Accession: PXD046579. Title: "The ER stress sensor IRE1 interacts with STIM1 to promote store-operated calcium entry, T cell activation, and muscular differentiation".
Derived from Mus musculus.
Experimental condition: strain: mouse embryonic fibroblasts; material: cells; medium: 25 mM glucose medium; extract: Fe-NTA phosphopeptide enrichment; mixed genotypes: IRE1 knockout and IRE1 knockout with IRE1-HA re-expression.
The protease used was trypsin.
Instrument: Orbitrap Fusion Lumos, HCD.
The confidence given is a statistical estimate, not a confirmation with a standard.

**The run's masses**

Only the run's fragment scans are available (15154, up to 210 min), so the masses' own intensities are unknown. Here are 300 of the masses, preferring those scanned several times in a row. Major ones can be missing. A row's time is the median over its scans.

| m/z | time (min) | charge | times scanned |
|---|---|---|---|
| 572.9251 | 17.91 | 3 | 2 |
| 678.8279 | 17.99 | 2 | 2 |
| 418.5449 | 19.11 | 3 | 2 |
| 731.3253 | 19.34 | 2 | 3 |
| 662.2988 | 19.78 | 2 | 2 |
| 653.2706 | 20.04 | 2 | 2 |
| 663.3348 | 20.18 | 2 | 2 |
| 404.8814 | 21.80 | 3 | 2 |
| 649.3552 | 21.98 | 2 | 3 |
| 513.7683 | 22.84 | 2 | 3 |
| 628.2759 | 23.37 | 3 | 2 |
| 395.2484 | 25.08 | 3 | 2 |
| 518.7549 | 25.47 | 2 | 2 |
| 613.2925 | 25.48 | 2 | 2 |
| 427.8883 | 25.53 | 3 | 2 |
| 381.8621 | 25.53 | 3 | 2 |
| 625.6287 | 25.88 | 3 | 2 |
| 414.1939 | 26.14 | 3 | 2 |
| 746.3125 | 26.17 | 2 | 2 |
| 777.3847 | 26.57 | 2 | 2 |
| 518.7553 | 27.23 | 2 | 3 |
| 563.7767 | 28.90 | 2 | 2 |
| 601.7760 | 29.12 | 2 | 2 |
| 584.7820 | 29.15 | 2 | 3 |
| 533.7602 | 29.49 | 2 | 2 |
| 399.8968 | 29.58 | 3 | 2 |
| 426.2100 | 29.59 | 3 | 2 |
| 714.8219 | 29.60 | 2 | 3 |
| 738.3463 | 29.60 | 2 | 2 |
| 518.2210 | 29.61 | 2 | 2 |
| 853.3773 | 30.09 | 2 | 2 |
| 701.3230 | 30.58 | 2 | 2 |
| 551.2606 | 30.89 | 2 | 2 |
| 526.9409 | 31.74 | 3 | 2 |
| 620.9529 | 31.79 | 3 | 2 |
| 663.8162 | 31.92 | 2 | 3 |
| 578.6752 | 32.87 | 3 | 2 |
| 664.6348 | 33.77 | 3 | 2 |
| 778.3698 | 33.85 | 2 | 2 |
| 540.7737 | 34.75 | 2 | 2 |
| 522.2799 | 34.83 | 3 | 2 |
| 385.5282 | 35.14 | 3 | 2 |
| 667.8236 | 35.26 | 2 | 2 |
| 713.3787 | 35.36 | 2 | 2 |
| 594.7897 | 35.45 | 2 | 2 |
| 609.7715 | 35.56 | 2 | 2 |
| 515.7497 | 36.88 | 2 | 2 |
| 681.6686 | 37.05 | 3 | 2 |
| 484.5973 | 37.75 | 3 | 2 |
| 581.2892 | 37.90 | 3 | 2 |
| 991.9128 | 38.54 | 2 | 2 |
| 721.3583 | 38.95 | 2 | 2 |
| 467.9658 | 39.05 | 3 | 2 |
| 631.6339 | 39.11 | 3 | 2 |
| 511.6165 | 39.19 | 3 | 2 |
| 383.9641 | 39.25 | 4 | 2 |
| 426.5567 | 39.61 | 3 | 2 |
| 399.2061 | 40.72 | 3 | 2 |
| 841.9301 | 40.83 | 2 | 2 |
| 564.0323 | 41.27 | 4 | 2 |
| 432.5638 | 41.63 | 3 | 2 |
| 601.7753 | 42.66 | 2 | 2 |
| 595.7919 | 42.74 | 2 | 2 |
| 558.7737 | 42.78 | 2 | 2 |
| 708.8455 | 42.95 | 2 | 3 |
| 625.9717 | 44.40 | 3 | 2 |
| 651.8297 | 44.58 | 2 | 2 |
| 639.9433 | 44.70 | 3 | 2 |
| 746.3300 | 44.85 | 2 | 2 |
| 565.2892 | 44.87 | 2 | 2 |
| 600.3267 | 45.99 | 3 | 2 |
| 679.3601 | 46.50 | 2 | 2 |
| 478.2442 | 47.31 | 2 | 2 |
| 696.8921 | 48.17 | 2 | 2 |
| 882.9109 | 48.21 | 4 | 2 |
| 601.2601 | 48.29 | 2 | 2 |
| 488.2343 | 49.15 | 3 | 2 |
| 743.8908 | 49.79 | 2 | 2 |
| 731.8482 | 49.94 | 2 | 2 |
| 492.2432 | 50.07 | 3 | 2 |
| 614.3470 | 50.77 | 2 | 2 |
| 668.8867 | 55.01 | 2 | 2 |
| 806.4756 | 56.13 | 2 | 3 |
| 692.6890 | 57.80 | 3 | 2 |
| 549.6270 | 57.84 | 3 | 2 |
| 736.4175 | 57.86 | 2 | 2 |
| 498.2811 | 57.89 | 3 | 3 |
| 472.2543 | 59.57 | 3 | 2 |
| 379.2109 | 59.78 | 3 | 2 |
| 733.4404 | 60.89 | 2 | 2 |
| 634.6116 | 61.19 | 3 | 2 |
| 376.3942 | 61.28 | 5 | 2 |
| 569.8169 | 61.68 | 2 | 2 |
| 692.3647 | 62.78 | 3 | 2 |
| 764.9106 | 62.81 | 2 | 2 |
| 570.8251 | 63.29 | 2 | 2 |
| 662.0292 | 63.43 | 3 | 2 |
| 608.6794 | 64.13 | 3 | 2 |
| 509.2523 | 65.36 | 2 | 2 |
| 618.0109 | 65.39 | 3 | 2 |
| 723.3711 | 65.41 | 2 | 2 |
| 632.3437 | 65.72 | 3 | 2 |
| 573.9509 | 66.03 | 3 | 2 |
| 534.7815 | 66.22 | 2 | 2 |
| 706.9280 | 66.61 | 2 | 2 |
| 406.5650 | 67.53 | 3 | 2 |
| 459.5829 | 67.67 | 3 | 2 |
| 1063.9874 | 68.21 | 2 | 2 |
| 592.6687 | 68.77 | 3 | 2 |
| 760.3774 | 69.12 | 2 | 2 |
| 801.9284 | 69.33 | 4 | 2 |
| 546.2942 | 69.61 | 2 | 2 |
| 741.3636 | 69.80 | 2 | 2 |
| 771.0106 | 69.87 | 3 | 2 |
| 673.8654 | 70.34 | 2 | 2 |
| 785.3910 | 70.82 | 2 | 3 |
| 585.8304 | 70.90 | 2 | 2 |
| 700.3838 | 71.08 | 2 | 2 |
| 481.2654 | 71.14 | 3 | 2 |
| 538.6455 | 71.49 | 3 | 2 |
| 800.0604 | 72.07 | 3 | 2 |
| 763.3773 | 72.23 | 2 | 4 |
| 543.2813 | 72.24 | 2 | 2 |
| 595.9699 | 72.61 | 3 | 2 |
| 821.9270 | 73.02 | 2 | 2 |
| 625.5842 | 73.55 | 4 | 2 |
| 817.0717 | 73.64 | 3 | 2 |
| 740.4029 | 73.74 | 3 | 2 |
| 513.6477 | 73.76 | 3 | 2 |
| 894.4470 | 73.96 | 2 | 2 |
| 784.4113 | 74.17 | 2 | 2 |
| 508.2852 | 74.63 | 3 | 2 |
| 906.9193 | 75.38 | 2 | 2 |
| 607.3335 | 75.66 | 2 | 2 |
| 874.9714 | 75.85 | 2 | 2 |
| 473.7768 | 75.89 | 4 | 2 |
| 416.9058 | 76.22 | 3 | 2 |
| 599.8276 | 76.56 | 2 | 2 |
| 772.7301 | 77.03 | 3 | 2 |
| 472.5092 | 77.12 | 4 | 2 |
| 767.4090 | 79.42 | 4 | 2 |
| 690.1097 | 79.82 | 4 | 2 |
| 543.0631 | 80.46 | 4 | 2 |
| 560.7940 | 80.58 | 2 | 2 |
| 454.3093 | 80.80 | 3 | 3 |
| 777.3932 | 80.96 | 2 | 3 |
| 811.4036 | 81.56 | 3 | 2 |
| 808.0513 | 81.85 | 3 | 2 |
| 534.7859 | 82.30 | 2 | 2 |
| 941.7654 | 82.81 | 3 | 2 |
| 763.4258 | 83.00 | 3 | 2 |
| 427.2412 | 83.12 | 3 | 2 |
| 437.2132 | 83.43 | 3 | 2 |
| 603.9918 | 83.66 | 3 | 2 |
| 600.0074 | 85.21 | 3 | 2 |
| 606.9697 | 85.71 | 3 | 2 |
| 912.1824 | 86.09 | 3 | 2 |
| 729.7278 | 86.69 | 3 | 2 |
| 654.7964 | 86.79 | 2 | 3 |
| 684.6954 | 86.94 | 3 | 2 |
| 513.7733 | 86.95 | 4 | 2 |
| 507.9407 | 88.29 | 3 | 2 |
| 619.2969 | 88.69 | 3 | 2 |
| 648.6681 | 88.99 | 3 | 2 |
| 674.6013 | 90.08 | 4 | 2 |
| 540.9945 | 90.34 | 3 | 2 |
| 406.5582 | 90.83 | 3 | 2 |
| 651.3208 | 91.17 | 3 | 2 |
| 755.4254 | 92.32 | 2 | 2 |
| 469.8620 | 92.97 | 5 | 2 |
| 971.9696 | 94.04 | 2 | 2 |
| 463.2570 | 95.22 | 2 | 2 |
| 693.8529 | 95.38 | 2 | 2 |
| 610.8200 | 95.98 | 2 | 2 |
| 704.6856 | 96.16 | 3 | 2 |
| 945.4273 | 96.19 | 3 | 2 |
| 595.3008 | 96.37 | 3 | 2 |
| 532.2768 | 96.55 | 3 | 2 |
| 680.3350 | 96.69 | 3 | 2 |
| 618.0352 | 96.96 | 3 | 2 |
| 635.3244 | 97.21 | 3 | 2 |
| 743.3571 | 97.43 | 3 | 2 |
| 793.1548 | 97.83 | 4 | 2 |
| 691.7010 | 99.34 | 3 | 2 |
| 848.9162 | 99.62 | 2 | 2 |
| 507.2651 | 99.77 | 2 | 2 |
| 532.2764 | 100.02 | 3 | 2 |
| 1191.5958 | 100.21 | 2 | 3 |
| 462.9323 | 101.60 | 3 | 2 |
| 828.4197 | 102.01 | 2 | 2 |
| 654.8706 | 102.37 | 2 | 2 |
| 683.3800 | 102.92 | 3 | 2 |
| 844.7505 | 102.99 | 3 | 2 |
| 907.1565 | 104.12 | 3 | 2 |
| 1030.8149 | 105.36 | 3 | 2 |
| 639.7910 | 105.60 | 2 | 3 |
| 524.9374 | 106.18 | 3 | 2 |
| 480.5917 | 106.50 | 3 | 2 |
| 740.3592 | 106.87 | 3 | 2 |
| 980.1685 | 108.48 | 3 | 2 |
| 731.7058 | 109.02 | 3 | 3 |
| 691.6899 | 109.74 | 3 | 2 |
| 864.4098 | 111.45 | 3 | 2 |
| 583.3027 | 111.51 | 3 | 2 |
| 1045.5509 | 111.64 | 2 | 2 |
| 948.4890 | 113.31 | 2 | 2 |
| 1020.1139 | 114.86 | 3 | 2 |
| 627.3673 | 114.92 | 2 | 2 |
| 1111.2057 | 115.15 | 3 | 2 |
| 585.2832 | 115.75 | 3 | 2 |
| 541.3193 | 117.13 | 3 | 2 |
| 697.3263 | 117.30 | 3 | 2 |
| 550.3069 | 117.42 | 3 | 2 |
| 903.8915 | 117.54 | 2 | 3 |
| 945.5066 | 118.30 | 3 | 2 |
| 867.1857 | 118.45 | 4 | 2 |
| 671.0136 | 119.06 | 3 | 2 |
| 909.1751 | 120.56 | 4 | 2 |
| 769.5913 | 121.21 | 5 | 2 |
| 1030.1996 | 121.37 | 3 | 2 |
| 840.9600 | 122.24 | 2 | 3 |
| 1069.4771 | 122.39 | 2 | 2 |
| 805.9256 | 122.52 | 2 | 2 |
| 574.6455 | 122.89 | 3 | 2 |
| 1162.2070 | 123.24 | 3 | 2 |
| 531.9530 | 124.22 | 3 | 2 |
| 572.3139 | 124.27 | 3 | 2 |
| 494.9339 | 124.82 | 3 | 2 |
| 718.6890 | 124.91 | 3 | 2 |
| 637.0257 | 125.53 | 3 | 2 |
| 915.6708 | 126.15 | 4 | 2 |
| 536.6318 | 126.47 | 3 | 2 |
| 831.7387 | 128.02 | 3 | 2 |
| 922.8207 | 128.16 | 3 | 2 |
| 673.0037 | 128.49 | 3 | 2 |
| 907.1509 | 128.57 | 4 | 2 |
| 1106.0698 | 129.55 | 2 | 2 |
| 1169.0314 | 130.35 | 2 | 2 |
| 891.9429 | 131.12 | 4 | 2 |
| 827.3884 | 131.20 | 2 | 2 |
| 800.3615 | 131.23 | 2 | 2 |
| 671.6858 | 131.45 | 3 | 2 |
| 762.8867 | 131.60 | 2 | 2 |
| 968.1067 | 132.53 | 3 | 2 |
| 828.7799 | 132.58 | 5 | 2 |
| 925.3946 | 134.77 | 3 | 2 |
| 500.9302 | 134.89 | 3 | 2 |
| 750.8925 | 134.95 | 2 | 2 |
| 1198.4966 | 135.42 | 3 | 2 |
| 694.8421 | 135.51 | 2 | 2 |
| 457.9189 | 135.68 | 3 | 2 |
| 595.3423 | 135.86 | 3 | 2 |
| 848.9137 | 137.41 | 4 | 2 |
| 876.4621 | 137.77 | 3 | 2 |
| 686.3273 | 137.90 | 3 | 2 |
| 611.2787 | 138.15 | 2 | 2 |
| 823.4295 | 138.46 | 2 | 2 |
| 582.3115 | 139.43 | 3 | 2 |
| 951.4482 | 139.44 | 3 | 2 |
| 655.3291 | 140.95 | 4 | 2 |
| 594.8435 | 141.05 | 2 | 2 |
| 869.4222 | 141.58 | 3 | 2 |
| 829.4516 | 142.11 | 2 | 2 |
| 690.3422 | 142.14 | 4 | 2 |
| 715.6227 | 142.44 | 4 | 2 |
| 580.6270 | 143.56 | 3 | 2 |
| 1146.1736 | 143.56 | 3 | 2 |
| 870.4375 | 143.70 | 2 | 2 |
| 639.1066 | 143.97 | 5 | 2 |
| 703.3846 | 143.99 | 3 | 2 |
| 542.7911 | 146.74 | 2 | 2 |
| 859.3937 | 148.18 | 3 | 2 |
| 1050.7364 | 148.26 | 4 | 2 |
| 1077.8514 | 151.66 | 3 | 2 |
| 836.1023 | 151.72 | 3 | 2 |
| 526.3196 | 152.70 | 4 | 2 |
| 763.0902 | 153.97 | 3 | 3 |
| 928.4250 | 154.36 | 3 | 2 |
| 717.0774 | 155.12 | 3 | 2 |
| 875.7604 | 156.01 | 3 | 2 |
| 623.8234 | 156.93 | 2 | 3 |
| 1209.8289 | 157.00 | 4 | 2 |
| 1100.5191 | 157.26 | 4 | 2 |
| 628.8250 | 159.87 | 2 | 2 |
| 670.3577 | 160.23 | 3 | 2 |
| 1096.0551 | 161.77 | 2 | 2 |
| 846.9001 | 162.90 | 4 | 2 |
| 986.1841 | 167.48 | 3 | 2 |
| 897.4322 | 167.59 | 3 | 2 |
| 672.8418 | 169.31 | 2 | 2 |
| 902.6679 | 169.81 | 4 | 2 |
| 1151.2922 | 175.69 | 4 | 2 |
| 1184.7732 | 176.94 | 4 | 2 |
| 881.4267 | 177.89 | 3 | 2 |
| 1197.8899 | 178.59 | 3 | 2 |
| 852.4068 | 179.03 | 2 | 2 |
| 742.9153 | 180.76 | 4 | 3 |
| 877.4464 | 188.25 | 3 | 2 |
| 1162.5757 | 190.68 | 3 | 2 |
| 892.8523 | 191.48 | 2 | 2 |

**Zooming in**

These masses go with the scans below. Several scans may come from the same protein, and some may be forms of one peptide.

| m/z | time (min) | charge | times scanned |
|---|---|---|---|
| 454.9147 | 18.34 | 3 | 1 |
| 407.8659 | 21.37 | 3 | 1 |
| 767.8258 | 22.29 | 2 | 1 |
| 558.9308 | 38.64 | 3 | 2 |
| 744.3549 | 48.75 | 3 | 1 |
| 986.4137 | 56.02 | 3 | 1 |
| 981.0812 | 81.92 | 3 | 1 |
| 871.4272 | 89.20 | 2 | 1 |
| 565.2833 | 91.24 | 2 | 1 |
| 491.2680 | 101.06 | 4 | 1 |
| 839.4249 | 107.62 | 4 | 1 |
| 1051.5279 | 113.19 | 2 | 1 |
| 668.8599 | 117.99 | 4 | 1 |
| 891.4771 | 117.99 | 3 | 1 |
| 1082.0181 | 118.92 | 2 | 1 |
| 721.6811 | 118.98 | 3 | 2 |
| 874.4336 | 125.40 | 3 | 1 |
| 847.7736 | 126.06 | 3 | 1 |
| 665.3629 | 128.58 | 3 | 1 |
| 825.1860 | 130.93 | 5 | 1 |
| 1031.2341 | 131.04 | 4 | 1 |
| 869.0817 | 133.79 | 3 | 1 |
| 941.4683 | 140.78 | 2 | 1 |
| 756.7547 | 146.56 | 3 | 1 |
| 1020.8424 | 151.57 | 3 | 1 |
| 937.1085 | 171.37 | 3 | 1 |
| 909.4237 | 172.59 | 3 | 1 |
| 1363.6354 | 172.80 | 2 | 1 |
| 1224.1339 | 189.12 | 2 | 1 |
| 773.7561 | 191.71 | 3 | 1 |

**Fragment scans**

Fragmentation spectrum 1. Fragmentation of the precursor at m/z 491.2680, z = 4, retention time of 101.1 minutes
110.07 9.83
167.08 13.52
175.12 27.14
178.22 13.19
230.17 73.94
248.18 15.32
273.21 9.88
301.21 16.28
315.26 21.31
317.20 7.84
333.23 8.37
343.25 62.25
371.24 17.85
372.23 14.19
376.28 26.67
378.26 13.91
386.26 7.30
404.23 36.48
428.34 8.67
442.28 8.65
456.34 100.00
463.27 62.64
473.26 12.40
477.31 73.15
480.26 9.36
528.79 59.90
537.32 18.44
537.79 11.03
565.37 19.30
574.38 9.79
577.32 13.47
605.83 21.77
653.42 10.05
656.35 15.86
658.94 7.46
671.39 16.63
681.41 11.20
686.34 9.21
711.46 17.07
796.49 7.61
Possible identities:
1. (+229.16)-LLPTGPPHREPS(+79.97)PVR [confident, 99%]
Peak identities:
ion	m/z
imm(H)	110.07
y1	175.12
tag ion	230.17
a1	315.26
b1	343.25
y3	371.24
a2	428.34
b2	456.34
y8-H3PO4²⁺	480.26
y9-H3PO4²⁺	528.79
y5-H3PO4	537.32
y10-H3PO4²⁺	577.32
y11-H3PO4²⁺	605.83
y12-H3PO4²⁺	656.35
b5	711.46

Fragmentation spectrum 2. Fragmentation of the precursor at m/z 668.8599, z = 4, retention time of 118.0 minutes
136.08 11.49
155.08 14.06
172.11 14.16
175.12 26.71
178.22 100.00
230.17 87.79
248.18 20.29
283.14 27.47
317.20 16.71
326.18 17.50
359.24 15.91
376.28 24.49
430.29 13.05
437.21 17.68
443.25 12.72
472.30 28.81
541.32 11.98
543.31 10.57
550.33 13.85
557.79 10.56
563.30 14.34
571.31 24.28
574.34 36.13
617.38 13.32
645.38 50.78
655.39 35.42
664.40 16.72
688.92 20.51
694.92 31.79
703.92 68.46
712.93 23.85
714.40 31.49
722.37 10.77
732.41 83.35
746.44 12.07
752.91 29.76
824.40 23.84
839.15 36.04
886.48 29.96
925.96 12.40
Possible identities:
1. (+229.16)-SIGSASPGPGQPPLSS(+79.97)PTRGGVK(+229.16) [likely, 75%]
2. (+229.16)-SIGSASPGPGQPPLS(+79.97)SPTRGGVK(+229.16) [unlikely, 25%]
Too few site-determining ions to place the modification firmly.
Peak identities (best match):
ion	m/z
int PG	155.08
tag ion	230.17
int PGQ	283.14
b1	317.20
y1	376.28
b2	430.29
int PGPGQ	437.21
y7²⁺	472.30
y9-H3PO4²⁺	550.33
b4	574.34
a5	617.38
b5	645.38
y11-H3PO4²⁺	655.39
y12-H3PO4²⁺	703.92
b6-H2O	714.40
b6	732.41
y12²⁺	752.91
b8	886.48

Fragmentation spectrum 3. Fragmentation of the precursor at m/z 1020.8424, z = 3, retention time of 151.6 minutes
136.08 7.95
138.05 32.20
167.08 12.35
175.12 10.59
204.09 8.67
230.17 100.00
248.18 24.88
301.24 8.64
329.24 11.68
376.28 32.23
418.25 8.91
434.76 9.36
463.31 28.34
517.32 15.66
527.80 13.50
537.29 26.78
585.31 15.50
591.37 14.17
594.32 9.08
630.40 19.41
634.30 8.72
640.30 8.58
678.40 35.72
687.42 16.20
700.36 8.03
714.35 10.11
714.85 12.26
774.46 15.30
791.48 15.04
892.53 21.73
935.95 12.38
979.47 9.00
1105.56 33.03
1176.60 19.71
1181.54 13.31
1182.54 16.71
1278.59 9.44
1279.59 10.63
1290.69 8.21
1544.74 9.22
Possible identities:
1. (+229.16)-VLSRNS(+79.97)ADDEELTNDSLTLSQSK(+229.16) [possible, 60%]
2. (+229.16)-VLS(+79.97)RNSADDEELTNDSLTLSQSK(+229.16) [possible, 40%]
Too few site-determining ions to place the modification firmly.
Peak identities (best match):
ion	m/z
tag ion	230.17
a1	301.24
b1	329.24
y1	376.28
b6-H3PO4²⁺	434.76
y2	463.31
b8-H3PO4²⁺	527.80
b9-H3PO4²⁺	585.31
y3	591.37
b9²⁺	634.30
y4	678.40
b11-H3PO4²⁺	714.35
b11-H3PO4²⁺+i	714.85
y5-NH3	774.46
y5	791.48
y6	892.53
b15-H3PO4²⁺	935.95
b16-H3PO4²⁺	979.47

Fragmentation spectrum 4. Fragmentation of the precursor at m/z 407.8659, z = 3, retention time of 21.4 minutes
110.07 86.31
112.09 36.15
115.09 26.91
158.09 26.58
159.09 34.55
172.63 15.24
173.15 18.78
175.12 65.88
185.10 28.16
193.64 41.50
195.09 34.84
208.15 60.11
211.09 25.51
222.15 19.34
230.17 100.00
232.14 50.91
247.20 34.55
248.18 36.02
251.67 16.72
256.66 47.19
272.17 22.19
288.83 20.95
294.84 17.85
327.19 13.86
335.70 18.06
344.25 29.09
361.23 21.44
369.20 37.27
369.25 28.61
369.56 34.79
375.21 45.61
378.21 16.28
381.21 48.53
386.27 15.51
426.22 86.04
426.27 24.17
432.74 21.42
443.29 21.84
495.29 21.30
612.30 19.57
Possible identities:
1. (+229.16)-RGS(+79.97)WGHGR [confident, 99%]
Peak identities:
ion	m/z
imm(H)	110.07
imm(R-NH3)	112.09
y1-NH3	158.09
imm(W)	159.09
y1	175.12
y3²⁺	185.10
b1²⁺	193.64
int GH	195.09
b2²⁺	222.15
tag ion	230.17
y2	232.14
b3-H3PO4²⁺	256.66
y3	369.20
p-H3PO4³⁺	375.21
b5-H3PO4²⁺	378.21
b1	386.27
y4	426.22
b2-NH3	426.27
b2	443.29
y5	612.30

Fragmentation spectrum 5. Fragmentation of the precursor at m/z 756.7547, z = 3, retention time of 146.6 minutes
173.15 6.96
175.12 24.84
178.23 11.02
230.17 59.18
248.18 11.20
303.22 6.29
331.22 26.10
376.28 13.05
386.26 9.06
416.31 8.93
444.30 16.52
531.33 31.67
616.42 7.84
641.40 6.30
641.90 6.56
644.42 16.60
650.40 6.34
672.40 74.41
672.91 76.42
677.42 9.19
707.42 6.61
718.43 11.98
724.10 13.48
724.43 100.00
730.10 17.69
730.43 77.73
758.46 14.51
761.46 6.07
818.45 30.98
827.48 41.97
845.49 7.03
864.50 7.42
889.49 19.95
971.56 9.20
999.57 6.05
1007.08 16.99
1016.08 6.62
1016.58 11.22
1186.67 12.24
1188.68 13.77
Possible identities:
1. (+229.16)-TISINS(+79.97)PK(+229.16)APAFQTVR [confident, 99%]
Peak identities:
ion	m/z
y1	175.12
tag ion	230.17
a1	303.22
b1	331.22
a2	416.31
b2	444.30
b3	531.33
a4	616.42
b8-H3PO4²⁺	641.40
b8-H3PO4²⁺+i	641.90
b4	644.42
y10²⁺	672.40
y10²⁺+i	672.91
p-H3PO4³⁺	724.10
b5	758.46
y7	818.45
b6-H3PO4	827.48
y8	889.49

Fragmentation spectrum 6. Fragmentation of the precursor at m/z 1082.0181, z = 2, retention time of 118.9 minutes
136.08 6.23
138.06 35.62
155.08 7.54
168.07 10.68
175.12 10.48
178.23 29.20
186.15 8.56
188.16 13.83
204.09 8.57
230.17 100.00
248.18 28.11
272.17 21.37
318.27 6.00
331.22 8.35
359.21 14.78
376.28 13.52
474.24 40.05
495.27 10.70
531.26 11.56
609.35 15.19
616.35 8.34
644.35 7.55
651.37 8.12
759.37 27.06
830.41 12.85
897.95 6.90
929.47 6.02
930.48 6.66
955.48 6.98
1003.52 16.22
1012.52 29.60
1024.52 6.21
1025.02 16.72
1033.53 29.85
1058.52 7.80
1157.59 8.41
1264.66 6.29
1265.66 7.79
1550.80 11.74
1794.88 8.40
Possible identities:
1. (+229.16)-EDGIDAVEVAADRPGS(+79.97)PR [confident, 99%]
Peak identities:
ion	m/z
y1	175.12
tag ion	230.17
y2	272.17
a1	331.22
b1	359.21
b2	474.24
y5-H3PO4	495.27
b3	531.26
a4	616.35
b4	644.35
y6-H3PO4	651.37
b5	759.37
b6	830.41
b7	929.47
b7+i	930.48
b8	1058.52
b9	1157.59

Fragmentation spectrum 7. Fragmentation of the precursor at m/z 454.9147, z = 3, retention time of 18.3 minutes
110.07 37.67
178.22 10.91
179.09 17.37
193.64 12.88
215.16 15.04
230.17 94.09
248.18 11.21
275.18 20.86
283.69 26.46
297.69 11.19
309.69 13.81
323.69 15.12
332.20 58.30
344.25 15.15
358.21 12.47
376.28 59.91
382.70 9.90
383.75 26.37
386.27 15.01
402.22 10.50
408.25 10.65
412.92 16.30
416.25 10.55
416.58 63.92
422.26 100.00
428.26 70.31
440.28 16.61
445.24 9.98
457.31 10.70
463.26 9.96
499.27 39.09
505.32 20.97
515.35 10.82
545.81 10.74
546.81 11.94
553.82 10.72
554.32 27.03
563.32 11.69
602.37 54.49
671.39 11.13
Possible identities:
1. (+229.16)-RAHS(+79.97)PEK(+229.16) [confident, 99%]
Peak identities:
ion	m/z
imm(H)	110.07
b1²⁺	193.64
tag ion	230.17
b3²⁺	297.69
b4-H3PO4²⁺	332.20
y1	376.28
b1	386.27
p-H3PO4³⁺	422.26
b2-NH3	440.28
b6-H3PO4²⁺	445.24
b2	457.31
y2	505.32
y3	602.37
y4-H3PO4	671.39

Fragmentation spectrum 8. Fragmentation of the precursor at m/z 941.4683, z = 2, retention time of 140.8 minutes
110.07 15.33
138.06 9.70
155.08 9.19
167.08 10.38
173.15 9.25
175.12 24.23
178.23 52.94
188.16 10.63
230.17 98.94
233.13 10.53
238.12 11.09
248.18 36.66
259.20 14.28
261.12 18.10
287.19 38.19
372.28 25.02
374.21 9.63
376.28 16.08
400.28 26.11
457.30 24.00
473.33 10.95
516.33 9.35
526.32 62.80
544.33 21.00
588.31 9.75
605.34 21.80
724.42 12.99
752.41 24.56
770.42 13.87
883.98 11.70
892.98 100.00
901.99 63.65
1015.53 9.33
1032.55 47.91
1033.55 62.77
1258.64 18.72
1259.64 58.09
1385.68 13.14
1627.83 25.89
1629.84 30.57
Possible identities:
1. (+229.16)-GLGS(+79.97)PEPGTTAPYLGR [probable, 90%]
Peak identities:
ion	m/z
y1	175.12
tag ion	230.17
a1	259.20
b1	287.19
a2	372.28
int PYL	374.21
b2	400.28
b3	457.30
b4-H3PO4	526.32
y5-NH3	588.31
y5	605.34
b6-H3PO4	752.41
y10	1032.55
y12	1258.64

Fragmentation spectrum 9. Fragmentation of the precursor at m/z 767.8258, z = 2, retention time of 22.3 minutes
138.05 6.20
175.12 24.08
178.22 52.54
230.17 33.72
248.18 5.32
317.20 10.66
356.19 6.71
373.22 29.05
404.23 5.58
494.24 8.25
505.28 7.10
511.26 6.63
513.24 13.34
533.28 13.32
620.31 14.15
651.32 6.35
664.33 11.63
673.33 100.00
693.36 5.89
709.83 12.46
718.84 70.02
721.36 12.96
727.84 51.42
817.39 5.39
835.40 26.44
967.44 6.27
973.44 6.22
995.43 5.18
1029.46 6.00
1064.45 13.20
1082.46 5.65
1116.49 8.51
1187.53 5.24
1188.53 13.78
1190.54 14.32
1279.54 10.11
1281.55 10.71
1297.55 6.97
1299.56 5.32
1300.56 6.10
Possible identities:
1. (+229.16)-SSESTNC(+57.02)S(+79.97)PTR [confident, 99%]
Peak identities:
ion	m/z
y1	175.12
tag ion	230.17
b1	317.20
y3-NH3	356.19
y3	373.22
b2	404.23
a3	505.28
b3	533.28
b4	620.31
a5	693.36
p-H3PO4²⁺	718.84
b5	721.36
b6-H2O	817.39
b6	835.40
a7	967.44
b7	995.43
b8-H3PO4	1064.45

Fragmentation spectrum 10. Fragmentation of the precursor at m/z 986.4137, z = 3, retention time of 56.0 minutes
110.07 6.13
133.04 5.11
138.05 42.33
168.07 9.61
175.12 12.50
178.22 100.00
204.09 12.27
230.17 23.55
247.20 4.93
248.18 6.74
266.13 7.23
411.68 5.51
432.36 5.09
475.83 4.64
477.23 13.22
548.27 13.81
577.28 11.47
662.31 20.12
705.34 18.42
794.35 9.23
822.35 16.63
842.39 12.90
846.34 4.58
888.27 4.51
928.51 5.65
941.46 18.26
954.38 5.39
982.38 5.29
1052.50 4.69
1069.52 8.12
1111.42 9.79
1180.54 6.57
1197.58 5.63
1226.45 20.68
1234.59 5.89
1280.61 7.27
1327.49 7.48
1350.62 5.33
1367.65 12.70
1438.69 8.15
Possible identities:
1. (+229.16)-C(+57.02)SANC(+57.02)C(+57.02)EDTQASM(+15.99)QQVHQC(+57.02)IER [confident, 99%]
Peak identities:
ion	m/z
imm(H)	110.07
imm(C(cam))	133.04
y1	175.12
tag ion	230.17
int HQ	266.13
b2	477.23
b3	548.27
y4	577.28
b4	662.31
y5	705.34
a5	794.35
b5	822.35
y6	842.39
y7	941.46
a6	954.38
b6	982.38
y8-NH3	1052.50
y8	1069.52
b7	1111.42
y9	1197.58
b8	1226.45
y10-CH4SO	1280.61
b9	1327.49
y11-CH4SO	1367.65
y12-CH4SO	1438.69

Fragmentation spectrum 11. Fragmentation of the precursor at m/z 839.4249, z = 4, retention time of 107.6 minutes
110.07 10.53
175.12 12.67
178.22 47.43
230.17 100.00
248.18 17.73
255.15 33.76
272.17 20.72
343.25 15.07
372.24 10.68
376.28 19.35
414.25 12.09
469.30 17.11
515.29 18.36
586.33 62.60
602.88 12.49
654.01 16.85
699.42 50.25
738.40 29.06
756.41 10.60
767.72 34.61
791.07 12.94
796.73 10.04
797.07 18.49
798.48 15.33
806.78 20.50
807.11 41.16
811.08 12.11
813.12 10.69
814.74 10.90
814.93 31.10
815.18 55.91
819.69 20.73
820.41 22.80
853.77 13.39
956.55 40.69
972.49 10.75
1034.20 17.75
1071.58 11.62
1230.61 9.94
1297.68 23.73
Possible identities:
1. (+229.16)-LGS(+79.97)GPDSEHRK(+229.16)PEEPEDSAVIATAAPR [likely, 80%]
2. (+229.16)-LGSGPDS(+79.97)EHRK(+229.16)PEEPEDSAVIATAAPR [unlikely, 15%]
Too few site-determining ions to place the modification firmly.
Peak identities (best match):
ion	m/z
imm(H)	110.07
y1	175.12
tag ion	230.17
y2-NH3	255.15
y2	272.17
b1	343.25
y4	414.25
b3-H3PO4	469.30
y5	515.29
y6	586.33
y7	699.42
b6-H3PO4	738.40
y8	798.48
p-H3PO4⁴⁺	814.93
p-H3PO4⁴⁺+i	815.18
y10	956.55
y11	1071.58
y13	1297.68

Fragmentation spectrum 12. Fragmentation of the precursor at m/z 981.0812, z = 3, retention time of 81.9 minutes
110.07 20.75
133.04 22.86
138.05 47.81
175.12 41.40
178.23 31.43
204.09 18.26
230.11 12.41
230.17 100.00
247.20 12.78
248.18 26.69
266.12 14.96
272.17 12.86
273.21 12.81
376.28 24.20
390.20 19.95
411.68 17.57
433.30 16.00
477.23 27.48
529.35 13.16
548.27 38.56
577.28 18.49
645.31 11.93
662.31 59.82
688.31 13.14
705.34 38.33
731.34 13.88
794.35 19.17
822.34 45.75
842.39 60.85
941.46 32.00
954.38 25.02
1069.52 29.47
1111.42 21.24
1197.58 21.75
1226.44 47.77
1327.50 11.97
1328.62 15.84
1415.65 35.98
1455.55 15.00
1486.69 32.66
Relative to scan 10, this peptide measures about 16.00 Da lighter. Recurring here: that scan's b9, y1, y4, y5, y6, y7, y8 and y9.
Possible identities:
1. (+229.16)-C(+57.02)SANC(+57.02)C(+57.02)EDTQASMQQVHQC(+57.02)IER [confident, 99%]
Peak identities:
ion	m/z
imm(H)	110.07
imm(C(cam))	133.04
y1	175.12
int TQ	230.11
tag ion	230.17
int HQ	266.12
b1	390.20
b2	477.23
b3	548.27
y4	577.28
b4	662.31
y5-NH3	688.31
y5	705.34
a5	794.35
b5	822.34
y6	842.39
y7	941.46
y8	1069.52
b7	1111.42
y9	1197.58
b8	1226.44
b9	1327.50
y10	1328.62
y11	1415.65
b10	1455.55
y12	1486.69

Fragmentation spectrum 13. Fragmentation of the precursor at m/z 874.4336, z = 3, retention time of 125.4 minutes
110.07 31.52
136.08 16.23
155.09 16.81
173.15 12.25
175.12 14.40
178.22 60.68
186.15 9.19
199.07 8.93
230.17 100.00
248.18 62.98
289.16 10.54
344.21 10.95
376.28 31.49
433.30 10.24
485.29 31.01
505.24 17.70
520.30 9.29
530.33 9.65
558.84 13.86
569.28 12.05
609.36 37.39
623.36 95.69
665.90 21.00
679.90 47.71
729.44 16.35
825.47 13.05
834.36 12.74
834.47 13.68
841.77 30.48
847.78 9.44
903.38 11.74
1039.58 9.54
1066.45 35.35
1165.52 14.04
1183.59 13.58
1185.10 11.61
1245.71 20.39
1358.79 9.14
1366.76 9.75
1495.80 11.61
Possible identities:
1. (+229.16)-LK(+229.16)TEEGEIVYS(+79.97)AEESENR [confident, 99%]
Peak identities:
ion	m/z
imm(Y)	136.08
y1	175.12
tag ion	230.17
y2	289.16
y4	505.24
b5²⁺	530.33
b6²⁺	558.84
b7²⁺	623.36
b8²⁺	679.90
b9²⁺	729.44
y7	834.36
p-H3PO4³⁺	841.77
y8-H3PO4	903.38
y9-H3PO4	1066.45
y10-H3PO4	1165.52
b7	1245.71
b8	1358.79

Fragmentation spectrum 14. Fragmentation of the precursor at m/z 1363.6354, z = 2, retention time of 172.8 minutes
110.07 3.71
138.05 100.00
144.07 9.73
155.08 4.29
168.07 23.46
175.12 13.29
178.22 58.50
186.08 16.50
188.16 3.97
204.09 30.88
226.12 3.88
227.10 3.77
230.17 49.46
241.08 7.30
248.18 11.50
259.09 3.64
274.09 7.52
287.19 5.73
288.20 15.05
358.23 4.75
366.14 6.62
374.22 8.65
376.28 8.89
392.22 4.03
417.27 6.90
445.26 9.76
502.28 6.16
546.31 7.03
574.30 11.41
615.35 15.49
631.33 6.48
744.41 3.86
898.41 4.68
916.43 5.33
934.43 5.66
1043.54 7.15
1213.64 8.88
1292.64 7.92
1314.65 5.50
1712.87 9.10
Possible identities:
1. (+229.16)-GSAEGTS(+79.97)DLEQEGLGEIEPTEIR [likely, 65%]
2. (+229.16)-GSAEGT(+79.97)SDLEQEGLGEIEPTEIR [unlikely, 35%]
Too few site-determining ions to place the modification firmly.
Peak identities (best match):
ion	m/z
y1	175.12
tag ion	230.17
b1	287.19
y2	288.20
b2	374.22
a3	417.27
b3	445.26
a4	546.31
b4	574.30
y5	615.35
b5	631.33
b8-H3PO4	916.43
y9	1043.54
y11	1213.64
p-H3PO4²⁺	1314.65
y15	1712.87

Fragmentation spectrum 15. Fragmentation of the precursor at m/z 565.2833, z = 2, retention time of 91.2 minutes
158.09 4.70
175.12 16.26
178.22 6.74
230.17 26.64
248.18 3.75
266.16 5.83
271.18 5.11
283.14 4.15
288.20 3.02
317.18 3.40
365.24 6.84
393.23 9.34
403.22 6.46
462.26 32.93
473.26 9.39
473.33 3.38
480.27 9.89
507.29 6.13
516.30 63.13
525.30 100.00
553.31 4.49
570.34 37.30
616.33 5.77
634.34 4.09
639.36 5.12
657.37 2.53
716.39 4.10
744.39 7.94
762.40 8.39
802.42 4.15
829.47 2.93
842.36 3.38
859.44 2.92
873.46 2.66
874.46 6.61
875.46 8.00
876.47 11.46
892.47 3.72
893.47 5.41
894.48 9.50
Possible identities:
1. (+229.16)-YS(+79.97)PGQLR [confident, 99%]
Peak identities:
ion	m/z
y1-NH3	158.09
y1	175.12
tag ion	230.17
y2-NH3	271.18
int PGQ	283.14
y2	288.20
a1	365.24
b1	393.23
b2-H3PO4	462.26
p-H3PO4²⁺	516.30
y5-NH3	553.31
y5	570.34
b4-H3PO4	616.33
y6-H3PO4	639.36
b5-H3PO4	744.39
b5	842.36

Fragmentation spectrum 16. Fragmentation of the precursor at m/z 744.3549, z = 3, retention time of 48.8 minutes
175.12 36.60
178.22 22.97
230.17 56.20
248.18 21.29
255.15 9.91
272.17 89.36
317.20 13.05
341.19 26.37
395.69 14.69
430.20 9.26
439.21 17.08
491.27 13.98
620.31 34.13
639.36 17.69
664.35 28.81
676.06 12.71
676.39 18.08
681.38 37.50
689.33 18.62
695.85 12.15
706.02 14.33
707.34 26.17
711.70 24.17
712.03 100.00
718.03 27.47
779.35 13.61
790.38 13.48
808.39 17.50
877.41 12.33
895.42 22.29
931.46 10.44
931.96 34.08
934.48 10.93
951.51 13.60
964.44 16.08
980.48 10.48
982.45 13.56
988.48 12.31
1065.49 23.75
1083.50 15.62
Possible identities:
1. (+229.16)-SSSESTSSTVNGVPSRS(+79.97)PR [probable, 90%]
2. (+229.16)-SSSESTSSTVNGVPS(+79.97)RSPR [unlikely, 5%]
Too few site-determining ions to place the modification firmly.
Peak identities (best match):
ion	m/z
y1	175.12
tag ion	230.17
y2-NH3	255.15
y2	272.17
b1	317.20
y3-H3PO4	341.19
b3	491.27
b4	620.31
y6-H3PO4	681.38
b5-H2O	689.33
b5	707.34
p-H3PO4³⁺	711.70
y6	779.35
b6-H2O	790.38
b6	808.39
b7-H2O	877.41
b7	895.42
b17-H3PO4²⁺	931.46
y9-H3PO4	951.51
b8-H2O	964.44
b8	982.45
b9-H2O	1065.49
b9	1083.50

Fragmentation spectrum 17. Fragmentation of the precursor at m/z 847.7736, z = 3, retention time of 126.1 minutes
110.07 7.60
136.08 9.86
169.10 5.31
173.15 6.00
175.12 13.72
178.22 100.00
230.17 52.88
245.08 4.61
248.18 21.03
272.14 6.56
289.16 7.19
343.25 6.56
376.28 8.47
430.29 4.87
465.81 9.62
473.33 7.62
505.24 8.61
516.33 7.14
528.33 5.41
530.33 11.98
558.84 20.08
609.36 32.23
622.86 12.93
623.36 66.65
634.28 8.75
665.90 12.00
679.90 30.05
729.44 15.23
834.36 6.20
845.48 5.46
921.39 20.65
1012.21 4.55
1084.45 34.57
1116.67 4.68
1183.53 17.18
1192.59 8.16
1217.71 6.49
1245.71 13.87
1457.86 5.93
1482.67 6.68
Against scan 13, this peptide measures about 79.98 Da lighter. Shared peaks include that scan's b7, b7²⁺, b8²⁺, b9²⁺, y1, y2, y4 and y7.
Possible identities:
1. (+229.16)-LK(+229.16)TEEGEIVYSAEESENR [confident, 99%]
Peak identities:
ion	m/z
imm(Y)	136.08
y1	175.12
tag ion	230.17
y2-NH3	272.14
y2	289.16
b1	343.25
b4²⁺	465.81
y4	505.24
b5²⁺	530.33
b6²⁺	558.84
b7²⁺	623.36
y5	634.28
b8²⁺	679.90
b9²⁺	729.44
y7	834.36
b11-H2O²⁺	845.48
y8	921.39
y9	1084.45
b6	1116.67
y10	1183.53
a7	1217.71
b7	1245.71
b9	1457.86
y13	1482.67

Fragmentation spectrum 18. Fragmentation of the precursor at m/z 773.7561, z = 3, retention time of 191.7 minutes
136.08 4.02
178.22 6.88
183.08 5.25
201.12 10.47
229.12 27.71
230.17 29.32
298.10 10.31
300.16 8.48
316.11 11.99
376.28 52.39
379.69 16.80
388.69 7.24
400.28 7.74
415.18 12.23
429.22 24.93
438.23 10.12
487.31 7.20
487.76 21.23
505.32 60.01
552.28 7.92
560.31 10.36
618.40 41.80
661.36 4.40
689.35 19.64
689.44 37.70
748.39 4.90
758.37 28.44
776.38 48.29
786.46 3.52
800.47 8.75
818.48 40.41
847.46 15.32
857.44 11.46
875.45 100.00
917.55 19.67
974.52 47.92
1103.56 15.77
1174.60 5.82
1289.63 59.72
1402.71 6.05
Possible identities:
1. (+229.16)-GLC(+57.02)ESVVEADLVEALEK(+229.16) [confident, 99%]
Peak identities:
ion	m/z
int VE-CO	201.12
int VE	229.12
tag ion	230.17
int EAD-H2O	298.10
int VEA	300.16
int EAD	316.11
y1	376.28
b2	400.28
int VEAD	415.18
y2-H2O	487.31
y2	505.32
b3	560.31
y3	618.40
a4	661.36
b4	689.35
y4	689.44
a5	748.39
b5-H2O	758.37
b5	776.38
y5-H2O	800.47
y5	818.48
a6	847.46
b6-H2O	857.44
b6	875.45
y6	917.55
b7	974.52
b8	1103.56
b9	1174.60
b10	1289.63
b11	1402.71

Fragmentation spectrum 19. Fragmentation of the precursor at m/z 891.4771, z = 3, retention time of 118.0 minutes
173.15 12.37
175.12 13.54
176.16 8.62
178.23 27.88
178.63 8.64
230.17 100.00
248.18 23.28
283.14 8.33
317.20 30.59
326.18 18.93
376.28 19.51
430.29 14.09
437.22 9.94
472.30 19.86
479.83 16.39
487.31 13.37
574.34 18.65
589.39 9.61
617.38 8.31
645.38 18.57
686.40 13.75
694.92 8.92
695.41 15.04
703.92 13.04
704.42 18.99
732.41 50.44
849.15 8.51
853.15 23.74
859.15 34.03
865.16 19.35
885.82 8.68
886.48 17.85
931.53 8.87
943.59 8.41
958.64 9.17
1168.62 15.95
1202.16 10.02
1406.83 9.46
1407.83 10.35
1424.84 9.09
Possible identities:
1. (+229.16)-SIGSASPGPGQPPLSS(+79.97)PTRGGVK(+229.16) [probable, 85%]
2. (+229.16)-SIGSASPGPGQPPLS(+79.97)SPTRGGVK(+229.16) [unlikely, 15%]
Too few site-determining ions to place the modification firmly.
Peak identities (best match):
ion	m/z
tag ion	230.17
int PGQ	283.14
b1	317.20
y1	376.28
b2	430.29
int PGPGQ	437.22
y7²⁺	472.30
b3	487.31
b4	574.34
y4	589.39
a5	617.38
b5	645.38
y12-H3PO4²⁺	703.92
a6	704.42
b6	732.41
b8	886.48
y7	943.59
b11	1168.62
y12-H3PO4	1406.83
y12-H3PO4+i	1407.83

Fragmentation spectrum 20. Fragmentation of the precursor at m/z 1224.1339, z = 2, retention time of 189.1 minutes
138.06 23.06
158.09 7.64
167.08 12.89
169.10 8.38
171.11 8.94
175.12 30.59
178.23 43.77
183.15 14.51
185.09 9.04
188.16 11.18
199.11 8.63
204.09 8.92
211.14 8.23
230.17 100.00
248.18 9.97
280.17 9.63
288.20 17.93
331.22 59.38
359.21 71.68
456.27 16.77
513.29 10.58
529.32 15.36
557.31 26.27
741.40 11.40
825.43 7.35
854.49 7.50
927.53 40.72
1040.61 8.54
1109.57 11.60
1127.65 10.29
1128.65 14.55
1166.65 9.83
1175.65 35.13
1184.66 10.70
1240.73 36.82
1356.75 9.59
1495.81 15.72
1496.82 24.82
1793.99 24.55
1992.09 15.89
Possible identities:
1. (+229.16)-EPTPSIAS(+79.97)DISLPIATQELR [confident, 98%]
Peak identities:
ion	m/z
y1-NH3	158.09
int PS-H2O	167.08
int PT-CO	171.11
y1	175.12
int LP-CO	183.15
int PS	185.09
int PT	199.11
int LP	211.14
tag ion	230.17
y2	288.20
a1	331.22
b1	359.21
b2	456.27
a3	529.32
b3	557.31
b5	741.40
b6	854.49
y8	927.53
y9	1040.61
b9-H3PO4	1109.57
y10	1127.65
y11	1240.73
y14-H3PO4	1495.81
y14-H3PO4+i	1496.82

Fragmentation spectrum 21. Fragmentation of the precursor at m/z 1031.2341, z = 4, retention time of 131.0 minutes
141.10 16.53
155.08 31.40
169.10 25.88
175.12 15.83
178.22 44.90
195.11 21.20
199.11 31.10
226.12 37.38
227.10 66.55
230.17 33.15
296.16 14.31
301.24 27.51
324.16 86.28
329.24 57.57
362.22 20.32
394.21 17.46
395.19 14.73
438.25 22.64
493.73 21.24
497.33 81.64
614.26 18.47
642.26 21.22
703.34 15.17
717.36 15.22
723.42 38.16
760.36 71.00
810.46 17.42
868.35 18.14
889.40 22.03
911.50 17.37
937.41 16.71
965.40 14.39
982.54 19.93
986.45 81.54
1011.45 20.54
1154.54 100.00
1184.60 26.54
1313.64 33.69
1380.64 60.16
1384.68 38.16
Possible identities:
1. (+229.16)-VPAPESTASDEAPGAPAPPEPPESC(+57.02)APEPAPEGPSQSER [probable, 90%]
Peak identities:
ion	m/z
int PA-CO	141.10
int PG	155.08
int PA	169.10
y1	175.12
int PP	195.11
int PE-CO	199.11
int APG	226.12
int PE	227.10
tag ion	230.17
a1	301.24
int PPE	324.16
b1	329.24
int PGAPA	394.21
int PAPE	395.19
y9²⁺	493.73
b3	497.33
int PPESC(+57.02)A	642.26
y6	703.34
b5	723.42
y7	760.36
b6	810.46
y8	889.40
b7	911.50
b8	982.54
y9	986.45
y19²⁺	1011.45
y11	1154.54
b10	1184.60
b11	1313.64
y13	1380.64
b12	1384.68

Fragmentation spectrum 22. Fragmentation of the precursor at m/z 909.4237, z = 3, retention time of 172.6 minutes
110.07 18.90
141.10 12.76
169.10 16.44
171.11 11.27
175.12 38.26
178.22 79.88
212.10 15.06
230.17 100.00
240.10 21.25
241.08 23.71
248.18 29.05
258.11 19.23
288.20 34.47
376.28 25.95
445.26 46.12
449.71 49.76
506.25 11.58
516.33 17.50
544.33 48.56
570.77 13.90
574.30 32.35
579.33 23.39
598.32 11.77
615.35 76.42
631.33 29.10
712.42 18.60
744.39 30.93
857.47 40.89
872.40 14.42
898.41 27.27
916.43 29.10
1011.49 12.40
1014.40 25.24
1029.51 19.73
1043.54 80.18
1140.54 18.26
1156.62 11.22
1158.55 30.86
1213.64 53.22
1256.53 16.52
Possible identities:
1. (+229.16)-GSAEGT(+79.97)SDLEQEGLGEIEPTEIR [likely, 65%]
2. (+229.16)-GSAEGTS(+79.97)DLEQEGLGEIEPTEIR [unlikely, 35%]
Too few site-determining ions to place the modification firmly.
Peak identities (best match):
ion	m/z
int GL	171.11
y1	175.12
tag ion	230.17
int EQ-H2O	240.10
int EQ	258.11
y2	288.20
b3	445.26
b4	574.30
y5-NH3	598.32
y5	615.35
b5	631.33
y6	744.39
y7	857.47
b8-H3PO4	916.43
b8	1014.40
b9-H3PO4	1029.51
y9	1043.54
y10	1156.62
b10-H3PO4	1158.55
y11	1213.64
b10	1256.53

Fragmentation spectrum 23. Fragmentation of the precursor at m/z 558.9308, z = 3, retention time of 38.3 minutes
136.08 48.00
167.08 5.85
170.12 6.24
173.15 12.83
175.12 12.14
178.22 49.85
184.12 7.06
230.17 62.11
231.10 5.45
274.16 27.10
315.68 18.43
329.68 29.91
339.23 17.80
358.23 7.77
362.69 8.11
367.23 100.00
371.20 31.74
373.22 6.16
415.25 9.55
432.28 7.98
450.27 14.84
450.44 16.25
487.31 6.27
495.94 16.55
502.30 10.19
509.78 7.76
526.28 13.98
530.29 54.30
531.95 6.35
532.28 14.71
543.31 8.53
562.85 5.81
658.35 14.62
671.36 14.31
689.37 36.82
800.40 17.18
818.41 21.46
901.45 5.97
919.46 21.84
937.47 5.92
Possible identities:
1. (+229.16)-HYQTEEK(+229.16)S(+79.97)D [likely, 80%]
2. (+229.16)-HYQT(+79.97)EEK(+229.16)SD [unlikely, 20%]
Too few site-determining ions to place the modification firmly.
Peak identities (best match):
ion	m/z
imm(Y)	136.08
b1²⁺	184.12
tag ion	230.17
int TE	231.10
b3²⁺	329.68
a1	339.23
b1	367.23
b4-H2O²⁺	371.20
int EK(+229.16)	487.31
a2	502.30
b2	530.29
b3	658.35
y4-H3PO4	689.37
y5-H3PO4	818.41
y6-H3PO4	919.46

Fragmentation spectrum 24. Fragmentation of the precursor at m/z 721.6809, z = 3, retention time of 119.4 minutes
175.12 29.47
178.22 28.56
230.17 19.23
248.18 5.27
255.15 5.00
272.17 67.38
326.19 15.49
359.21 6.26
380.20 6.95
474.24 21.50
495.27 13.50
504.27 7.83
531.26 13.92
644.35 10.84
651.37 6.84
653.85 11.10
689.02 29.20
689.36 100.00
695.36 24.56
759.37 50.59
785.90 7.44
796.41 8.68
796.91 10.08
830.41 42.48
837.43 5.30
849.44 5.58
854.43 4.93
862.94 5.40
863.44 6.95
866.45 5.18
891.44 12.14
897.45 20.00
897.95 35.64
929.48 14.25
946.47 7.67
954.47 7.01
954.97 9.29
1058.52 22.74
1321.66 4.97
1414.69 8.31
The same neutral mass as scan 6, in a different charge state and at about the same time. Recurring here: scan 6's b3, b4, b5, b6, b7, b8, y1 and y2.
Possible identities:
1. (+229.16)-EDGIDAVEVAADRPGS(+79.97)PR [confident, 99%]
Peak identities:
ion	m/z
y1	175.12
tag ion	230.17
y2-NH3	255.15
y2	272.17
y6-H3PO4²⁺	326.19
b1	359.21
b2	474.24
y5-H3PO4	495.27
y10-H3PO4²⁺	504.27
b3	531.26
b4	644.35
y6-H3PO4	651.37
y13-H3PO4²⁺	653.85
p-H3PO4³⁺	689.02
b5	759.37
b13²⁺	785.90
y16-H3PO4²⁺	796.41
y16-H3PO4²⁺+i	796.91
b6	830.41
y8-H3PO4	837.43
b15-NH3²⁺	854.43
b15²⁺	862.94
b15²⁺+i	863.44
b16-H3PO4²⁺	897.45
b16-H3PO4²⁺+i	897.95
b7	929.48
b8	1058.52
b12	1414.69

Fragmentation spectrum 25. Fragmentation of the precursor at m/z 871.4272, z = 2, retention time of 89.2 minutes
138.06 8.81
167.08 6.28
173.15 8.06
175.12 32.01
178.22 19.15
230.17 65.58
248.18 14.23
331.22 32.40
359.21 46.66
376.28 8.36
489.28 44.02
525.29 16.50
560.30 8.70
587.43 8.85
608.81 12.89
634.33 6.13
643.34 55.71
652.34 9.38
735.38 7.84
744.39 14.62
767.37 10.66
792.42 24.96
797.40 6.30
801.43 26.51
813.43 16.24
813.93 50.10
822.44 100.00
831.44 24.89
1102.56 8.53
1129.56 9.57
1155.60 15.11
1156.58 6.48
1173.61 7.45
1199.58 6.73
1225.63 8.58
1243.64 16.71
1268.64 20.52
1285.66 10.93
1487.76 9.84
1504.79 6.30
Possible identities:
1. (+229.16)-EPS(+79.97)PVRYDNLSR [probable, 90%]
Peak identities:
ion	m/z
y1	175.12
tag ion	230.17
a1	331.22
b1	359.21
y4	489.28
b3-H3PO4	525.29
y9²⁺	560.30
y11-H3PO4²⁺	643.34
b11-H3PO4²⁺	735.38
y6	767.37
p-H3PO4²⁺	822.44
y9-NH3	1102.56
b8-H3PO4	1155.60
y11-H3PO4	1285.66

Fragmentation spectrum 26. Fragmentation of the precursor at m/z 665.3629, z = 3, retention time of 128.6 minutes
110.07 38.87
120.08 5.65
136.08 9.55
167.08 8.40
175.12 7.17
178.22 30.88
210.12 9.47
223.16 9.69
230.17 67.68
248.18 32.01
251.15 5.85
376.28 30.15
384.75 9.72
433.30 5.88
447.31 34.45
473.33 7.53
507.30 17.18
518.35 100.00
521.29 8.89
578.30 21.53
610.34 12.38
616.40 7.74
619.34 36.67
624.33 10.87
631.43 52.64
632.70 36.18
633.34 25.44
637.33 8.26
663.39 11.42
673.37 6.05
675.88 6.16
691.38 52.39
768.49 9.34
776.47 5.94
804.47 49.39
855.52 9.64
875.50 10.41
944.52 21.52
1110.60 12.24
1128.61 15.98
Possible identities:
1. (+229.16)-SSSSLLAS(+79.97)PSHIAAK(+229.16) [confident, 98%]
Peak identities:
ion	m/z
imm(H)	110.07
int HI-CO	223.16
tag ion	230.17
int HI	251.15
y1	376.28
y5²⁺	384.75
y2	447.31
y3	518.35
b4	578.30
y4	631.43
p-H3PO4³⁺	632.70
b11-H3PO4²⁺	633.34
a5	663.39
b5-H2O	673.37
b5	691.38
y5	768.49
a6	776.47
b6	804.47
y6	855.52
b7	875.50
b8-H3PO4	944.52
b10-H3PO4	1128.61

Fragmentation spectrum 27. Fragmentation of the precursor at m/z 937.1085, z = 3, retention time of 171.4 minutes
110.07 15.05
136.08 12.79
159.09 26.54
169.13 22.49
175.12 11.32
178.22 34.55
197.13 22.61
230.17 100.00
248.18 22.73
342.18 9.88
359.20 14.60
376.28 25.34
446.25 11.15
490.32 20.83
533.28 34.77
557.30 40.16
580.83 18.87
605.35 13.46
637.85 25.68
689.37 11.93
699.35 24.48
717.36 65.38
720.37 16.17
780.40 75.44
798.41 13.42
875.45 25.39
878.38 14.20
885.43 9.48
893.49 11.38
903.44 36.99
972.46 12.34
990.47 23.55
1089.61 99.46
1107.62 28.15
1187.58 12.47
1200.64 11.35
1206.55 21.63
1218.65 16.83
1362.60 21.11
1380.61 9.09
Possible identities:
1. (+229.16)-ESSPSWSTDSSLEPVLPGS(+79.97)PTPSR [confident, 98%]
Peak identities:
ion	m/z
imm(W)	159.09
int PV-CO	169.13
y1	175.12
int PV	197.13
tag ion	230.17
y3-NH3	342.18
y3	359.20
b2	446.25
b3	533.28
y5	557.30
a5	689.37
b5-H2O	699.35
b5	717.36
y8-H3PO4	780.40
a6	875.45
y8	878.38
b6-H2O	885.43
y9-H3PO4	893.49
b6	903.44
b7-H2O	972.46
b7	990.47
y11-H3PO4	1089.61
y11	1187.58
b9	1206.55
y12-H3PO4	1218.65
b11-H2O	1362.60
b11	1380.61

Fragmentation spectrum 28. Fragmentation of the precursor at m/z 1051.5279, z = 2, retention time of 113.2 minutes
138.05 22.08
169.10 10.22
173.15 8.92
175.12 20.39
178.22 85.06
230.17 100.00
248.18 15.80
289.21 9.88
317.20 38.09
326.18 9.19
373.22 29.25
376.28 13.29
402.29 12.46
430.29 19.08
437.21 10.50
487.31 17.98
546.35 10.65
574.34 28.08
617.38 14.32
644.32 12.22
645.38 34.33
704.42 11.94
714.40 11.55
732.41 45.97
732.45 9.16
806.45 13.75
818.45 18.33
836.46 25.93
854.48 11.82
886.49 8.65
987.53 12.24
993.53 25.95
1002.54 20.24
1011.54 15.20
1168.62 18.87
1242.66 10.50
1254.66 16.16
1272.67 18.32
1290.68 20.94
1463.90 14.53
Compared with scan 19, the neutral mass is about 570.37 Da lighter. The peaks in common include scan 19's b1, b2, b3, b4, b5, b6, b8 and b11. Moved by the same mass: that scan's y7 to 373.22 (y3 here).
Possible identities:
1. (+229.16)-SIGSASPGPGQPPLSS(+79.97)PTR [probable, 85%]
2. (+229.16)-SIGSASPGPGQPPLS(+79.97)SPTR [unlikely, 15%]
Too few site-determining ions to place the modification firmly.
Peak identities (best match):
ion	m/z
y1	175.12
tag ion	230.17
a1	289.21
b1	317.20
y3	373.22
a2	402.29
b2	430.29
int PGPGQ	437.21
b3	487.31
a4	546.35
b4	574.34
a5	617.38
b5	645.38
a6	704.42
b6-H2O	714.40
b6	732.41
y8-H3PO4	836.46
b8	886.49
p-H3PO4²⁺	1002.54
b11	1168.62
y13-H3PO4	1272.67

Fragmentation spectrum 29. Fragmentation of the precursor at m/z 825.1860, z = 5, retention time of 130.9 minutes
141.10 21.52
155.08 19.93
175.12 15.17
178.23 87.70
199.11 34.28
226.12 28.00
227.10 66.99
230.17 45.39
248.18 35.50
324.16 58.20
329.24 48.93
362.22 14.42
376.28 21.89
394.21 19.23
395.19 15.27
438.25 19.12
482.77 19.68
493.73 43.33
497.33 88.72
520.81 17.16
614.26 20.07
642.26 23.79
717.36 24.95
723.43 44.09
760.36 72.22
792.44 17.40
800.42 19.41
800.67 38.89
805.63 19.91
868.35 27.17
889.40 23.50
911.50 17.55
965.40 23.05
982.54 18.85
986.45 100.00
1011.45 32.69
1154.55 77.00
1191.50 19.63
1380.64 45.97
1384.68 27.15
Same neutral mass as scan 21, in a different charge state and at about the same time. Shared peaks include scan 21's y1, y7, y8, y9, y9²⁺, y11, y13 and y19²⁺.
Possible identities:
1. (+229.16)-VPAPESTASDEAPGAPAPPEPPESC(+57.02)APEPAPEGPSQSER [probable, 90%]
Peak identities:
ion	m/z
int PG	155.08
y1	175.12
int PE-CO	199.11
int APG	226.12
int PE	227.10
tag ion	230.17
int PPE	324.16
b1	329.24
int PGAPA	394.21
int PAPE	395.19
y9²⁺	493.73
b3	497.33
int PPESC(+57.02)A	642.26
b5	723.43
y7	760.36
b6-H2O	792.44
y8	889.40
b7	911.50
b8	982.54
y9	986.45
y19²⁺	1011.45
y11	1154.55
y13	1380.64
b12	1384.68

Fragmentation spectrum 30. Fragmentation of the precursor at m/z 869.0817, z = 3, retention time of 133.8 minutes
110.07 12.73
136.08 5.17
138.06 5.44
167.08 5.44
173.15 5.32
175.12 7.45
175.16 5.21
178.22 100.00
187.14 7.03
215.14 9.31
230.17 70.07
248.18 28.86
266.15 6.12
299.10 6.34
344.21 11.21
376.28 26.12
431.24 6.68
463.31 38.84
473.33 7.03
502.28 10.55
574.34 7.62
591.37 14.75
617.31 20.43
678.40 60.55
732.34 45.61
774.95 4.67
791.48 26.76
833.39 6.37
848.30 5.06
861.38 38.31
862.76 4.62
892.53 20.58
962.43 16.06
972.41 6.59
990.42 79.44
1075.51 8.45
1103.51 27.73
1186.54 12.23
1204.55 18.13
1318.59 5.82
Possible identities:
1. (+229.16)-NSADDEELTNDS(+79.97)LTLSQSK(+229.16) [probable, 95%]
Peak identities:
ion	m/z
int LT-CO	187.14
int LT	215.14
tag ion	230.17
b1	344.21
y1	376.28
b2	431.24
y2	463.31
b3	502.28
y3-NH3	574.34
y3	591.37
b4	617.31
y4	678.40
b5	732.34
y5	791.48
a6	833.39
b6	861.38
y6	892.53
a7	962.43
b7-H2O	972.41
b7	990.42
a8	1075.51
b8	1103.51
b9-H2O	1186.54
b9	1204.55
b10	1318.59

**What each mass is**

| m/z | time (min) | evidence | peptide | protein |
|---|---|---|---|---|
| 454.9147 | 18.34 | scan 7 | (+229.16)-RAHS(+79.97)PEK(+229.16) | Phrf1 |
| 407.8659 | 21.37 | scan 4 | (+229.16)-RGS(+79.97)WGHGR | Phrf1 |
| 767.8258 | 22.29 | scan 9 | (+229.16)-SSESTNC(+57.02)S(+79.97)PTR | Ash1l |
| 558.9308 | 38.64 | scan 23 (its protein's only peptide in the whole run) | (+229.16)-HYQTEEK(+229.16)S(+79.97)D (site uncertain) | Gtf2f2 (rests on one peptide) |
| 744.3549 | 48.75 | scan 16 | (+229.16)-SSSESTSSTVNGVPSRS(+79.97)PR (site uncertain) | Ash1l |
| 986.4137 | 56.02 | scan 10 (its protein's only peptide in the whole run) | (+229.16)-C(+57.02)SANC(+57.02)C(+57.02)EDTQASM(+15.99)QQVHQC(+57.02)IER | Fam136a (rests on one peptide) |
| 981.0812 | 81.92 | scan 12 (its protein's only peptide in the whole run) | (+229.16)-C(+57.02)SANC(+57.02)C(+57.02)EDTQASMQQVHQC(+57.02)IER | Fam136a (rests on one peptide) |
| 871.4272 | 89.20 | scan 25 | (+229.16)-EPS(+79.97)PVRYDNLSR | Zdhhc5 (or a close relative) |
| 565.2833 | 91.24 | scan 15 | (+229.16)-YS(+79.97)PGQLR | Mxra7 |
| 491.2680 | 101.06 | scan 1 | (+229.16)-LLPTGPPHREPS(+79.97)PVR | Zdhhc5 |
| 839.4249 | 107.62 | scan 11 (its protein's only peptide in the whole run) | (+229.16)-LGS(+79.97)GPDSEHRK(+229.16)PEEPEDSAVIATAAPR (site uncertain) | Pwwp2b (rests on one peptide) |
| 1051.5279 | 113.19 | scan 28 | (+229.16)-SIGSASPGPGQPPLSS(+79.97)PTR (site uncertain) | Zdhhc5 |
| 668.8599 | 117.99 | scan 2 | (+229.16)-SIGSASPGPGQPPLSS(+79.97)PTRGGVK(+229.16) (site uncertain) | Zdhhc5 |
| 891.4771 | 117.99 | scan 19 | (+229.16)-SIGSASPGPGQPPLSS(+79.97)PTRGGVK(+229.16) (site uncertain) | Zdhhc5 |
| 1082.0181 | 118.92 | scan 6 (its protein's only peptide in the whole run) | (+229.16)-EDGIDAVEVAADRPGS(+79.97)PR | Sde2 (rests on one peptide) |
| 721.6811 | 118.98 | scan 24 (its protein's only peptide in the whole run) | (+229.16)-EDGIDAVEVAADRPGS(+79.97)PR | Sde2 (rests on one peptide) |
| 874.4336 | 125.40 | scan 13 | (+229.16)-LK(+229.16)TEEGEIVYS(+79.97)AEESENR | Hnrnpll |
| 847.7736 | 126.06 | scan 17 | (+229.16)-LK(+229.16)TEEGEIVYSAEESENR | Hnrnpll |
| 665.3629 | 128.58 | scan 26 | (+229.16)-SSSSLLAS(+79.97)PSHIAAK(+229.16) | Esyt2 |
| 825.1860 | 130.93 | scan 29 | (+229.16)-VPAPESTASDEAPGAPAPPEPPESC(+57.02)APEPAPEGPSQSER | Mxra7 |
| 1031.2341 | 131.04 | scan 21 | (+229.16)-VPAPESTASDEAPGAPAPPEPPESC(+57.02)APEPAPEGPSQSER | Mxra7 |
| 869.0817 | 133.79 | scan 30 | (+229.16)-NSADDEELTNDS(+79.97)LTLSQSK(+229.16) | Phf14 |
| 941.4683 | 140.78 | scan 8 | (+229.16)-GLGS(+79.97)PEPGTTAPYLGR | Zdhhc5 |
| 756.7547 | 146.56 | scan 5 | (+229.16)-TISINS(+79.97)PK(+229.16)APAFQTVR | Phrf1 |
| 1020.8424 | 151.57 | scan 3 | (+229.16)-VLSRNS(+79.97)ADDEELTNDSLTLSQSK(+229.16) (site uncertain) | Phf14 |
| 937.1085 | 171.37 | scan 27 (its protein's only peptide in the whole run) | (+229.16)-ESSPSWSTDSSLEPVLPGS(+79.97)PTPSR | Limd1 (rests on one peptide) |
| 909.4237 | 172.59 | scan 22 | (+229.16)-GSAEGT(+79.97)SDLEQEGLGEIEPTEIR (site uncertain) | Phrf1 |
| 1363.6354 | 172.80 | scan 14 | (+229.16)-GSAEGTS(+79.97)DLEQEGLGEIEPTEIR (site uncertain) | Phrf1 |
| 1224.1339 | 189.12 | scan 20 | (+229.16)-EPTPSIAS(+79.97)DISLPIATQELR | Esyt2 |
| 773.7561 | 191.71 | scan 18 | (+229.16)-GLC(+57.02)ESVVEADLVEALEK(+229.16) | Hnrnpll |

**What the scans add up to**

- Scans 1, 2, 8, 19, 25 and 28: 5 peptides of Palmitoyltransferase ZDHHC5 (Zdhhc5, Q8VDZ4). These scans cover residues 518-538, 618-633 and 679-701 of its 715 residues. 1 of the peptides could also come from a close relative.
- Scans 3 and 30: 2 peptides of PHD finger protein 14 (Phf14, Q9D4H9). These scans cover residues 268-290 of its 941 residues.
- Scans 4, 5, 7, 14 and 22: 4 peptides of PHD and RING finger domain-containing protein 1 (Phrf1, A6H619). These scans cover residues 862-877, 913-935, 1090-1097 and 1187-1193 of its 1682 residues.
- Scans 9 and 16: 2 peptides of Histone-lysine N-methyltransferase ASH1L (Ash1l, Q99MY8). These scans cover residues 1671-1681 and 1684-1702 of its 2958 residues.
- Scans 13, 17 and 18: 2 peptides of Heterogeneous nuclear ribonucleoprotein L-like (Hnrnpll, Q921F4). These scans cover residues 27-44 and 131-147 of its 591 residues.
- Scans 15, 21 and 29: 2 peptides of Matrix-remodeling-associated protein 7 (Mxra7, Q9CZH7). These scans cover residues 34-72 and 117-123 of its 178 residues.
- Scans 20 and 26: 2 peptides of Extended synaptotagmin-2 (Esyt2, Q3TZZ7). These scans cover residues 660-694 of its 845 residues.